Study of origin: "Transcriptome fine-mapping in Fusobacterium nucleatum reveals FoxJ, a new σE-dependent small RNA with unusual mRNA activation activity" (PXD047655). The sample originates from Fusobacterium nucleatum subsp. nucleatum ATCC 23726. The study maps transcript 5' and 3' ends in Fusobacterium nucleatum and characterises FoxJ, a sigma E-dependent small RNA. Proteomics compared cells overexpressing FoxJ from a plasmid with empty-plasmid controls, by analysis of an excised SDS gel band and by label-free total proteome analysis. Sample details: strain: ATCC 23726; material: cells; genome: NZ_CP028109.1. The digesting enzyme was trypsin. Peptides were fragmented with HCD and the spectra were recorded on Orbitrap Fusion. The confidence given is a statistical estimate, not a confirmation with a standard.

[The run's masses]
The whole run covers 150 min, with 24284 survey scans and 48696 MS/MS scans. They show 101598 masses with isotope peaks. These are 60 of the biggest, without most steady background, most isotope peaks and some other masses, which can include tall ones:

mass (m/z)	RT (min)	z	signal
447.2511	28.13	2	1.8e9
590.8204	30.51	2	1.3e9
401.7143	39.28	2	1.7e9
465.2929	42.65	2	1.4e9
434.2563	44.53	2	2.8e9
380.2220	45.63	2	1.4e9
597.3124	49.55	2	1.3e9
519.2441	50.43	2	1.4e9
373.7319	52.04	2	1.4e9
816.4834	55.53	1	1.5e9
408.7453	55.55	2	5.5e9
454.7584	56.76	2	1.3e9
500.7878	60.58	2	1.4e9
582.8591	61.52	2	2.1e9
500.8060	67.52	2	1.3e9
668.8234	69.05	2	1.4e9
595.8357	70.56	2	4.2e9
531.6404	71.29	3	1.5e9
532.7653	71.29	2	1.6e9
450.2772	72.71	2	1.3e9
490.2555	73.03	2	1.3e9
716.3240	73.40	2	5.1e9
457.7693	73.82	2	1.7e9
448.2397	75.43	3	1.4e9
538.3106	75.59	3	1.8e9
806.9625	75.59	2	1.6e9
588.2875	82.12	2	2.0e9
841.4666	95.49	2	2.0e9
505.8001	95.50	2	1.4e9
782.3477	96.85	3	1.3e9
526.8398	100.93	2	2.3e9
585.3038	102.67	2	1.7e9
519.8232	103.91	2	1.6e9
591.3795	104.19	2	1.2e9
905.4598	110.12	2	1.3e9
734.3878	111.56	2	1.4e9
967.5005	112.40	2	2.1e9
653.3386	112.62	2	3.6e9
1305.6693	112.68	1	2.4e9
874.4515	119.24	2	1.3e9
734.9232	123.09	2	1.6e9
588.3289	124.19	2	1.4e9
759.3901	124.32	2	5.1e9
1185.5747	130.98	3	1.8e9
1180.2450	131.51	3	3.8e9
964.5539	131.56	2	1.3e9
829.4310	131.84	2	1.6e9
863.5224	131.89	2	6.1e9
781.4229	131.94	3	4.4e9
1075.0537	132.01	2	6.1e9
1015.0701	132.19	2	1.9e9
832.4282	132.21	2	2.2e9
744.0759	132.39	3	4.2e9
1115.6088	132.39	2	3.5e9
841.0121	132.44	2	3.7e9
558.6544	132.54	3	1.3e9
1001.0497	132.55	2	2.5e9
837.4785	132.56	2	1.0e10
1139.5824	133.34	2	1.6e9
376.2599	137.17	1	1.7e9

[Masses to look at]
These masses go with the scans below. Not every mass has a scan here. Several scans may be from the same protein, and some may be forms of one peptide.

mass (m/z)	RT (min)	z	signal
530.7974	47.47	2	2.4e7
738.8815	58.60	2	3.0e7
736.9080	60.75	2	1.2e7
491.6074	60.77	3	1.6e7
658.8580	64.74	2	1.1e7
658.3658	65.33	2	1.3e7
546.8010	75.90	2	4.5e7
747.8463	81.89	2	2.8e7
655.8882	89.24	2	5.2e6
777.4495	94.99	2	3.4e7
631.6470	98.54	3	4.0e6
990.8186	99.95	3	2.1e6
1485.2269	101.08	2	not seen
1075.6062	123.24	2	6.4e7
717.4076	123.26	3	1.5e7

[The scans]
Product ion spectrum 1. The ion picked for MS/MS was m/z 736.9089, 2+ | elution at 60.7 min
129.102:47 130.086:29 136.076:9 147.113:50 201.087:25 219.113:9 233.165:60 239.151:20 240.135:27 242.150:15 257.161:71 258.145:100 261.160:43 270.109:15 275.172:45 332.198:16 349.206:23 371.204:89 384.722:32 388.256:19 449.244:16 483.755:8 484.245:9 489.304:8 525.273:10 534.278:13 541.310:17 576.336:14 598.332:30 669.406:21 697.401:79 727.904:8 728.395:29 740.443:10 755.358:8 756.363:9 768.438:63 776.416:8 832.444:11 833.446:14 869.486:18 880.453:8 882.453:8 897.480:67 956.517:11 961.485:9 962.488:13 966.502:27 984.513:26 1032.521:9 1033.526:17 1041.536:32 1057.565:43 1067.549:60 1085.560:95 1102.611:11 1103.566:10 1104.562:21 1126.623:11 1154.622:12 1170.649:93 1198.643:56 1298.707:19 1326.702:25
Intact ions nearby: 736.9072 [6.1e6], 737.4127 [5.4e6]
Annotated peaks:
mz,ion
147.113,y1 +K
275.172,y2 +Q
388.256,y3 +I
489.304,y4 +T
576.336,y5 +S
776.416,y7 +AE
1102.611,y11
371.204,b3 +RVN(deam)
541.310,b5 +GI
598.332,b6 +G
697.401,b7 +V
349.206,b7++
768.438,b8 +A
384.722,b8++
897.480,b9 +E
449.244,b9++
984.513,b10 +S
1085.560,b11 +T
1198.643,b12 +I
1326.702,b13 +Q
129.102,y1-H2O
130.086,y1-NH3
257.161,y2-H2O
258.145,y2-NH3
1298.707,y13-H2O
239.151,b2-NH3
880.453,b9-NH3
966.502,b10-H2O
483.755,b10-H2O++
484.245,b10-NH3++
1067.549,b11-H2O
534.278,b11-H2O++
669.406,a7
740.443,a8
869.486,a9
956.517,a10
1057.565,a11
1170.649,a12
727.904,precursor-H2O++
728.395,precursor-NH3++
201.087,int AE
242.150,int IQ
Interpretation: RVN(deam)GIGVAESTIQK - high

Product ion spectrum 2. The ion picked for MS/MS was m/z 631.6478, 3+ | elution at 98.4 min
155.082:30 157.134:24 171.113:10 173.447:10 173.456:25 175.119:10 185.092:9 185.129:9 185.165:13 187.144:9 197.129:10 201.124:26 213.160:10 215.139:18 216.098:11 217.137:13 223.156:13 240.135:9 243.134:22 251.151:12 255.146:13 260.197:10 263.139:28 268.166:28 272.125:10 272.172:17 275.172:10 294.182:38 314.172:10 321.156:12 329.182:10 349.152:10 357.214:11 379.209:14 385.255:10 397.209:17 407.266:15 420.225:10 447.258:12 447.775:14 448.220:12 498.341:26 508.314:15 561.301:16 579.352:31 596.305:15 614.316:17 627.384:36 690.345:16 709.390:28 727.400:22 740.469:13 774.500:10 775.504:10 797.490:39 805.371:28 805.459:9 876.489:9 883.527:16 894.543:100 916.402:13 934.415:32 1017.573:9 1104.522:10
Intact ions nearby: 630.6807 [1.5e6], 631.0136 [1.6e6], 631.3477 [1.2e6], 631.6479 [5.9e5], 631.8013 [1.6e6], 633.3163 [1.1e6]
Annotated peaks:
mz,ion
447.258,y4
561.301,y5 +N
690.345,y6 +E
805.371,y7 +D
934.415,y8 +E
1104.522,y10 +AV
349.152,b4
448.220,b5 +V
916.402,y8-H2O
321.156,a4
420.225,a5
Interpretation: GGAYVVLEAVEDENSNVK - fairly high
Probably mixed in: IQHTMEENM(ox)DKVDEDIATLFK (4+, m/z 631.55): y2 294.182, b3 379.209, y3 407.266, y4 508.314, y5 579.352

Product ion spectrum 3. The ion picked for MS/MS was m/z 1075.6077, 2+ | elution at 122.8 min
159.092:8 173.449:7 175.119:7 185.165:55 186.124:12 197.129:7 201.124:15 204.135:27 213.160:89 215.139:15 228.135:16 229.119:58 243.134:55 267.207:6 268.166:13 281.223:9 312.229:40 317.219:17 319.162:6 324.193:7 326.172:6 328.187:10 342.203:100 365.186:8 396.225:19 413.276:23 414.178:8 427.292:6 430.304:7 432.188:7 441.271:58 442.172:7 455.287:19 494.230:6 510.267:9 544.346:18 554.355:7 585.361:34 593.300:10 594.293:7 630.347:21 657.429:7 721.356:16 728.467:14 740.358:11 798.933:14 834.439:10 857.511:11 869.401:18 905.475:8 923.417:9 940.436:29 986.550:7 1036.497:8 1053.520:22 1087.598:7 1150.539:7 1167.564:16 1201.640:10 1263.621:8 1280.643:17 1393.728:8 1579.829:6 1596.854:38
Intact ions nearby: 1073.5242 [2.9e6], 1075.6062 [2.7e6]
Annotated peaks:
mz,ion
204.135,y2 +GK
317.219,y3 +I
430.304,y4 +L
544.346,y5 +N
657.429,y6 +I
728.467,y7 +A
857.511,y8 +E
986.550,y9 +E
1087.598,y10 +T
1201.640,y11 +N
1596.854,y15
798.933,y15++
213.160,b2 +VI
312.229,b3 +V
441.271,b4 +E
554.355,b5 +L
186.124,y2-H2O
413.276,y4-NH3
1579.829,y15-NH3
185.165,a2
268.166,int LPG
324.193,int IVE-H2O
342.203,int IVE
396.225,int PGLQ
455.287,int IVEL
510.267,int PGLQN
Interpretation: VIVELPGLQNTEEAINLIGK - high

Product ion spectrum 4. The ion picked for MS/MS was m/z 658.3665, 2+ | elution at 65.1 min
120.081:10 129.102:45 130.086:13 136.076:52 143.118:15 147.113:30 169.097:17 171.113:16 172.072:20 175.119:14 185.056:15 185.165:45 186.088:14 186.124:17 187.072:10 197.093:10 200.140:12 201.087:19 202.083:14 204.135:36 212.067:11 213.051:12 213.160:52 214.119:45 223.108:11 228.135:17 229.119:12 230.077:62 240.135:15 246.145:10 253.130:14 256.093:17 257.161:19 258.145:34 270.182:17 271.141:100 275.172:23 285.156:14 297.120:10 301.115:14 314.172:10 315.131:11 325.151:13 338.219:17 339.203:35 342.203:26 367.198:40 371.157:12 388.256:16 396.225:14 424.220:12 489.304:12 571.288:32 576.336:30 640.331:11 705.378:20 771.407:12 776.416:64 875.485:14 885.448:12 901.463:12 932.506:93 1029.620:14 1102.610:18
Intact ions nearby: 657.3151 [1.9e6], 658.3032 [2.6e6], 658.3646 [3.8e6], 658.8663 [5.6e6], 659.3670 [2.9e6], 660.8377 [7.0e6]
Against scan 1, the neutral mass is about 157.08 Da lighter. The peaks in common include that scan's y1, y2, y3, y4, y5, y7 and y11. Shifted by that mass: scan 1's b3 to 214.119 (b2 here).
Annotated peaks:
mz,ion
147.113,y1 +K
275.172,y2 +Q
388.256,y3 +I
489.304,y4 +T
576.336,y5 +S
705.378,y6 +E
776.416,y7 +A
875.485,y8 +V
932.506,y9 +G
1102.610,y11 +GI
214.119,b2 +VN
271.141,b3 +G
129.102,y1-H2O
130.086,y1-NH3
257.161,y2-H2O
258.145,y2-NH3
197.093,b2-NH3
253.130,b3-H2O
367.198,b4-NH3
424.220,b5-NH3
186.124,a2
143.118,int GI-CO
171.113,int GI
172.072,int NG
201.087,int AE
228.135,int GIG
270.182,int IGV
285.156,int NGI
Interpretation: VNGIGVAESTIQK - high

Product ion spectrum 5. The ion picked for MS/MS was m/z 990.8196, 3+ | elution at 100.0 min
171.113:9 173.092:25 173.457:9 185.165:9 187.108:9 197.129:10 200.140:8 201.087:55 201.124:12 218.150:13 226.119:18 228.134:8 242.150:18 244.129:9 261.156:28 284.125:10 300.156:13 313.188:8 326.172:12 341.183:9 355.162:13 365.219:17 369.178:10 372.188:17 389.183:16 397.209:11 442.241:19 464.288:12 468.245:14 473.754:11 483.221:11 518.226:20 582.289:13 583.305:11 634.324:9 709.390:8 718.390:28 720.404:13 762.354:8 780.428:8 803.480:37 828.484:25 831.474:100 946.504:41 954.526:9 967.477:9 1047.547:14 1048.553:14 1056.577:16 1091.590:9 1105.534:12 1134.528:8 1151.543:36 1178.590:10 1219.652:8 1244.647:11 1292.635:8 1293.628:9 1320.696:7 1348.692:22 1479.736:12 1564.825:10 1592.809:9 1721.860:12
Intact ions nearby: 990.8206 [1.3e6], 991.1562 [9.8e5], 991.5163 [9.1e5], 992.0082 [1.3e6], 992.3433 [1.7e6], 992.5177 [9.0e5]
Annotated peaks:
mz,ion
218.150,y2 +AK
365.219,y3 +F
464.288,y4 +V
720.404,y7 +GAQ
946.504,y9 +PE
473.754,y9++
1047.547,y10 +T
1178.590,y11 +M
1292.635,y12 +N
201.087,b2 +AE
300.156,b3 +V
1105.534,b10
200.140,y2-H2O
201.124,y2-NH3
369.178,b4-H2O
173.092,a2
284.125,int PEG
355.162,int PEGA
483.221,int PEGAQ
582.289,int PEGAQV
1048.553,y10 isotope
1293.628,y12 isotope
Interpretation: AEVSYDNLGRPQISFNMTPEGAQVFAK picked at isotope +1 - low; else AEVSYDNLGRPQISFN(deam)MTPEGAQVFAK - very low
Deamidation and a 13C precursor both add about 1 Da.

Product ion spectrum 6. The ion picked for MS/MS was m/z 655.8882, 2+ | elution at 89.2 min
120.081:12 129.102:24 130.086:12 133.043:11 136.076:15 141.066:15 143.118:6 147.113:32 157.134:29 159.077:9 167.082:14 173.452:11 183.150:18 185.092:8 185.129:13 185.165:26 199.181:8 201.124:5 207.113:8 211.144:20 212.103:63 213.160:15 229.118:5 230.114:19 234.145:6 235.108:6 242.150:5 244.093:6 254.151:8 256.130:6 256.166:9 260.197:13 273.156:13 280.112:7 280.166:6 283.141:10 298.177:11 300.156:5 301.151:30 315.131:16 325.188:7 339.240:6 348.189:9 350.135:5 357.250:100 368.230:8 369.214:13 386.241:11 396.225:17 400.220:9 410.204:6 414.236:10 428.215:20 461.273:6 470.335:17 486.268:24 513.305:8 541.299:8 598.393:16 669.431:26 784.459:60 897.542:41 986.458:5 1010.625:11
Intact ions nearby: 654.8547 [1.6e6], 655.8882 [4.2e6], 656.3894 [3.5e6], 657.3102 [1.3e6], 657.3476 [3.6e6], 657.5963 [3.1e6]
Annotated peaks:
mz,ion
147.113,y1 +K
260.197,y2 +I
357.250,y3 +P
470.335,y4 +L
598.393,y6 +GA
669.431,y7 +A
784.459,y8 +N(deam)
897.542,y9 +L
1010.625,y10 +L
159.077,b2 +GT
230.114,b3 +A
301.151,b4 +A
414.236,b5 +L
129.102,y1-H2O
130.086,y1-NH3
339.240,y3-H2O
141.066,b2-H2O
212.103,b3-H2O
283.141,b4-H2O
396.225,b5-H2O
273.156,a4
386.241,a5
157.134,int AL-CO
183.150,int LP-CO
185.129,int AL
201.124,int LN(deam)-CO
211.144,int LP
229.118,int LN(deam)
242.150,int GAL
244.093,int N(deam)AG
256.166,int AAL
300.156,int LN(deam)A
315.131,int N(deam)AGA
Interpretation: GTAALLN(deam)AGALPIK - high

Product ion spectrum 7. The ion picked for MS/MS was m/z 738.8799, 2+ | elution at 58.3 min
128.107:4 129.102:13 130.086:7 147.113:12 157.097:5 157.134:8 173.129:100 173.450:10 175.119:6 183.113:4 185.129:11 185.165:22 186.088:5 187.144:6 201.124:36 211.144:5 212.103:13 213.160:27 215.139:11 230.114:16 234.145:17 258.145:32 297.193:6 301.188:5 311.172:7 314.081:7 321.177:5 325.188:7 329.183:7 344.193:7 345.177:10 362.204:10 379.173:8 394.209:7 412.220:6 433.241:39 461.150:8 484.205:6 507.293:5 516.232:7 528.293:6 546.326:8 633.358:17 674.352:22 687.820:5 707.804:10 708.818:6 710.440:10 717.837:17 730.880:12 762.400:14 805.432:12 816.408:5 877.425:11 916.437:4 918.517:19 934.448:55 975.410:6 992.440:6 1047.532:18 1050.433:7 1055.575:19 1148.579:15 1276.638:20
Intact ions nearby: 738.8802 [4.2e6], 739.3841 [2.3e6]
Annotated peaks:
mz,ion
147.113,y1 +K
234.145,y2 +S
362.204,y3 +Q
433.241,y4 +A
546.326,y5 +I
633.358,y6 +S
762.400,y7 +E
877.425,y8 +D
934.448,y9 +G
1047.532,y10 +L
1148.579,y11 +T
1276.638,y13 +GA
201.124,b2 +TV
258.145,b3 +G
329.183,b4 +A
129.102,y1-H2O
130.086,y1-NH3
344.193,y3-H2O
345.177,y3-NH3
916.437,y9-H2O
183.113,b2-H2O
311.172,b4-H2O
412.220,b5-H2O
173.129,a2
301.188,a4
157.097,int VG
157.134,int IA-CO
185.129,int IA
187.144,int TL-CO
212.103,int GAT-H2O
215.139,int TL
230.114,int GAT
Interpretation: TVGATLGDESIAQSK - high

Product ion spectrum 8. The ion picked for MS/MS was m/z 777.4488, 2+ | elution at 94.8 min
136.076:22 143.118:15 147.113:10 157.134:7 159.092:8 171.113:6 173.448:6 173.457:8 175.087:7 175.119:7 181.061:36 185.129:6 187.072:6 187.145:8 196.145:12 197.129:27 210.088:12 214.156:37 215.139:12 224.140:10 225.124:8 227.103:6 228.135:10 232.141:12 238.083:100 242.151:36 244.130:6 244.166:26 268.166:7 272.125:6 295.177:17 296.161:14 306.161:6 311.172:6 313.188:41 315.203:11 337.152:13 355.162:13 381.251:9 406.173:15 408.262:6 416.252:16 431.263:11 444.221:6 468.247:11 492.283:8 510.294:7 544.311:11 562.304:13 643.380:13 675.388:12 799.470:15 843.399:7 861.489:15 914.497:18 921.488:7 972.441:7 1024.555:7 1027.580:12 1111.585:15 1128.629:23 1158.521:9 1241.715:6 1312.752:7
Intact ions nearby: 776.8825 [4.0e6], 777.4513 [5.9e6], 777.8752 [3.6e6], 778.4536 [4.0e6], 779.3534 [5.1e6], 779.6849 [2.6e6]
Annotated peaks:
mz,ion
147.113,y1 +K
244.166,y2 +P
315.203,y3 +A
416.252,y4 +T
544.311,y5 +Q
643.380,y6 +V
799.470,y8 +GV
914.497,y9 +D
1027.580,y10 +L
1128.629,y11 +T
1241.715,y12 +I
1312.752,y13 +A
242.151,b2 +QL
313.188,b3 +A
224.140,b2-H2O
225.124,b2-NH3
295.177,b3-H2O
296.161,b3-NH3
408.262,b4-H2O
510.294,b5-NH3
214.156,a2
157.134,int LA-CO
185.129,int LA
187.145,int IT-CO
197.129,int IT-H2O
215.139,int IT
228.135,int VQ
272.125,int DGV
Interpretation: QLAITLDGVVQTAPK - high

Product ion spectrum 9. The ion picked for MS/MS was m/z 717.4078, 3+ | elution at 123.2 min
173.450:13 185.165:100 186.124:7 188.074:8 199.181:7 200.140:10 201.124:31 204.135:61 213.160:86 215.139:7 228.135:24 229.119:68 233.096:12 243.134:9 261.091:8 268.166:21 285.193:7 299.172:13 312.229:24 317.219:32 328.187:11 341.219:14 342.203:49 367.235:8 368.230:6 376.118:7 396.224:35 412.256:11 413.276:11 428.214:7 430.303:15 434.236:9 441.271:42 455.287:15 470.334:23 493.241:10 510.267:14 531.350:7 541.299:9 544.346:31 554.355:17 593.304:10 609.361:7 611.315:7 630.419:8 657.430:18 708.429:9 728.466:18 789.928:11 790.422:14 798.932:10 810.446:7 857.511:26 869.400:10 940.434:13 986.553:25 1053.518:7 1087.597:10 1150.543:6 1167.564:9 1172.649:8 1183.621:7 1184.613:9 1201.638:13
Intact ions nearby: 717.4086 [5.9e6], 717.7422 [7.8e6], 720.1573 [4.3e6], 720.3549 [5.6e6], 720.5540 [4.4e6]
Same neutral mass as scan 3, at another charge and at about the same time. Shared peaks include that scan's y5, y6, y7, y8, y9, y10, y11 and y15++.
Annotated peaks:
mz,ion
204.135,y2 +GK
317.219,y3 +I
430.303,y4 +L
544.346,y5 +N
657.430,y6 +I
728.466,y7 +A
857.511,y8 +E
986.553,y9 +E
1087.597,y10 +T
1201.638,y11 +N
798.932,y15++
213.160,b2 +VI
312.229,b3 +V
441.271,b4 +E
554.355,b5 +L
708.429,b7 +PG
186.124,y2-H2O
413.276,y4-NH3
1184.613,y11-NH3
789.928,y15-H2O++
790.422,y15-NH3++
185.165,a2
200.140,int IN-CO
201.124,int VE-CO
215.139,int EL-CO
228.135,int IN
229.119,int VE
243.134,int EL
268.166,int LPG
299.172,int GLQ
341.219,int INL
342.203,int IVE
396.224,int PGLQ
412.256,int AINL
428.214,int EAIN
455.287,int IVEL
510.267,int PGLQN
611.315,int PGLQNT
Interpretation: VIVELPGLQNTEEAINLIGK - high
Probably mixed in: MEDAENIVASLLK (2+, m/z 716.87): b2 261.091, b3 376.118, y5 531.350, y6 630.419, y11 1172.649

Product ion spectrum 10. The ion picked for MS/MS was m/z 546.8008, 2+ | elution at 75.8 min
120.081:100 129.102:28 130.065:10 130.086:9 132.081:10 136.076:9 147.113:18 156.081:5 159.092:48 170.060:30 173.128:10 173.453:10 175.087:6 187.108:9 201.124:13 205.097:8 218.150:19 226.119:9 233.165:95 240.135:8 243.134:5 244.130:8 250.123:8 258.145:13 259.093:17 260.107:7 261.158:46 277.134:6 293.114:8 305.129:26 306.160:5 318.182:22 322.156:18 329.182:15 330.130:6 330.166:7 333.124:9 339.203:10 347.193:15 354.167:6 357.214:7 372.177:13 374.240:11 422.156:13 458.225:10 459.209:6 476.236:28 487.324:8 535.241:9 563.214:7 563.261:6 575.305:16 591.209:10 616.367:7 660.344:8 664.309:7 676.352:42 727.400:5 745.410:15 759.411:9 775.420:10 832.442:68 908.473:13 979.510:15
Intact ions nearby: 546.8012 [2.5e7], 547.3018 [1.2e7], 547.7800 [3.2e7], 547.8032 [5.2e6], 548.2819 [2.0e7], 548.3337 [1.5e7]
Annotated peaks:
mz,ion
147.113,y1 +K
218.150,y2 +A
347.193,y3 +E
476.236,y4 +E
575.305,y5 +V
676.352,y6 +T
775.420,y7 +V
832.442,y8 +G
979.510,y9 +F
261.158,b2 +LF
318.182,b3 +G
129.102,y1-H2O
130.086,y1-NH3
201.124,y2-NH3
329.182,y3-H2O
330.166,y3-NH3
458.225,y4-H2O
459.209,y4-NH3
233.165,a2
205.097,int FG
240.135,int GVT-H2O
258.145,int GVT
259.093,int EE
330.130,int EEA
357.214,int GVTV
120.081,imm F
Interpretation: LFGVTVEEAK - high
Probably mixed in: WYEELINK (2+, m/z 547.78): y3 374.240, y4 487.324, y5 616.367, y6 745.410, y7 908.473

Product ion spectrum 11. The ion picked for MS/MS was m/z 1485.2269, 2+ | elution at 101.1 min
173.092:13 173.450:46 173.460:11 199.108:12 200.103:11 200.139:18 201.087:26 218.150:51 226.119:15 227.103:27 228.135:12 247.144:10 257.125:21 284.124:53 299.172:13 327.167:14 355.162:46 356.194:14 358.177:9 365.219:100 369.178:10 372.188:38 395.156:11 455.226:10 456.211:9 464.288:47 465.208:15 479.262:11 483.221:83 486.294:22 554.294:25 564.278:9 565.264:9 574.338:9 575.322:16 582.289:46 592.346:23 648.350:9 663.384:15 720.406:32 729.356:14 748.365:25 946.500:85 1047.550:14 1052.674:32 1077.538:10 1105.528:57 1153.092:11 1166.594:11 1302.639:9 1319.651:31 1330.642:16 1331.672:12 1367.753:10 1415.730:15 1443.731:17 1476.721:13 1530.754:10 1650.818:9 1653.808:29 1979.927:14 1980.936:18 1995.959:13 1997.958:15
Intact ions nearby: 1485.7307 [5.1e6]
Annotated peaks:
mz,ion
218.150,y2 +AK
365.219,y3 +F
464.288,y4 +V
592.346,y5 +Q
663.384,y6 +A
720.406,y7 +G
946.500,y9 +PE
1047.550,y10 +T
1153.092,y21++
201.087,b2 +AE
1105.528,b10
1330.642,b12 +PQ
1443.731,b13 +I
1530.754,b14 +S
200.139,y2-H2O
575.322,y5-NH3
369.178,b4-H2O
173.092,a2
1077.538,a10
1302.639,a12
1415.730,a13
1476.721,precursor-NH3++
257.125,int GAQ
284.124,int PEG
299.172,int AQV
355.162,int PEGA
356.194,int GAQV
483.221,int PEGAQ
582.289,int PEGAQV
Interpretation: AEVSYDNLGRPQISFNMTPEGAQVFAK - high

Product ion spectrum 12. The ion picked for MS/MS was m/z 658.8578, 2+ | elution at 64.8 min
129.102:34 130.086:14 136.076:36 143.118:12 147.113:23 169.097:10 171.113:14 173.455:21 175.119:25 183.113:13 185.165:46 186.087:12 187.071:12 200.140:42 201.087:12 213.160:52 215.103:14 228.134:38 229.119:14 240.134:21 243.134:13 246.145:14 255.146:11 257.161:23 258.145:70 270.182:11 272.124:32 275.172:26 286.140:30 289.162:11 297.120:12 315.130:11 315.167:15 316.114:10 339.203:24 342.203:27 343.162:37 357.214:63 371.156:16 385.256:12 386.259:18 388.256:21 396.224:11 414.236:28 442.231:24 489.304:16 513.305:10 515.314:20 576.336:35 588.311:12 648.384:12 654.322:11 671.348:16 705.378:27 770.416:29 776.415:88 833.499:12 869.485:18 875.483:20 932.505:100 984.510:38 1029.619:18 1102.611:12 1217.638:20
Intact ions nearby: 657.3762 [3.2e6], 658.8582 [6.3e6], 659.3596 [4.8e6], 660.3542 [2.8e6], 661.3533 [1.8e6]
Relative to scan 4, the neutral mass is about 0.98 Da heavier. The peaks in common include scan 4's y3, y4, y5, y6, y7, y8, y9 and y11. Shifted by that mass: scan 4's b2 to 215.103, b3 to 272.124.
Annotated peaks:
mz,ion
147.113,y1 +K
275.172,y2 +Q
388.256,y3 +I
489.304,y4 +T
576.336,y5 +S
705.378,y6 +E
776.415,y7 +A
875.483,y8 +V
932.505,y9 +G
1102.611,y11 +GI
1217.638,y12 +N(deam)
215.103,b2 +VN(deam)
272.124,b3 +G
442.231,b5 +IG
129.102,y1-H2O
130.086,y1-NH3
257.161,y2-H2O
258.145,y2-NH3
414.236,a5
228.134,int GIG
270.182,int IGV
286.140,int N(deam)GI
343.162,int N(deam)GIG
Interpretation: VN(deam)GIGVAESTIQK - high

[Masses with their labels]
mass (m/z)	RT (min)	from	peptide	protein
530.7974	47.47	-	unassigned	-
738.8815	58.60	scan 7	TVGATLGDESIAQSK	secD
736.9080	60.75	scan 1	RVN(deam)GIGVAESTIQK	secD
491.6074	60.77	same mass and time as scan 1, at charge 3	RVN(deam)GIGVAESTIQK	secD
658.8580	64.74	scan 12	VN(deam)GIGVAESTIQK	secD
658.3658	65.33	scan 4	VNGIGVAESTIQK	secD
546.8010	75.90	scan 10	LFGVTVEEAK	secD
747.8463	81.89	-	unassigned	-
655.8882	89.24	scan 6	GTAALLN(deam)AGALPIK	secD
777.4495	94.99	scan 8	QLAITLDGVVQTAPK	secD
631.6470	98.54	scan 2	GGAYVVLEAVEDENSNVK	secD
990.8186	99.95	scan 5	AEVSYDNLGRPQISFNMTPEGAQVFAK picked at isotope +1 (uncertain)	secD
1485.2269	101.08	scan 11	AEVSYDNLGRPQISFNMTPEGAQVFAK	secD
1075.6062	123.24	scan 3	VIVELPGLQNTEEAINLIGK	secD
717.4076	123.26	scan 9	VIVELPGLQNTEEAINLIGK	secD

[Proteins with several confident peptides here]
- Scans 1, 2, 3, 4, 5, 6, 7, 8, 9, 10, 11 and 12: 9 peptides of Protein translocase subunit SecD (secD, D5RBP1). These scans cover residues 36-53, 69-82, 88-107, 135-161, 170-184, 207-220, 228-242 and 402-411 of its 411 residues.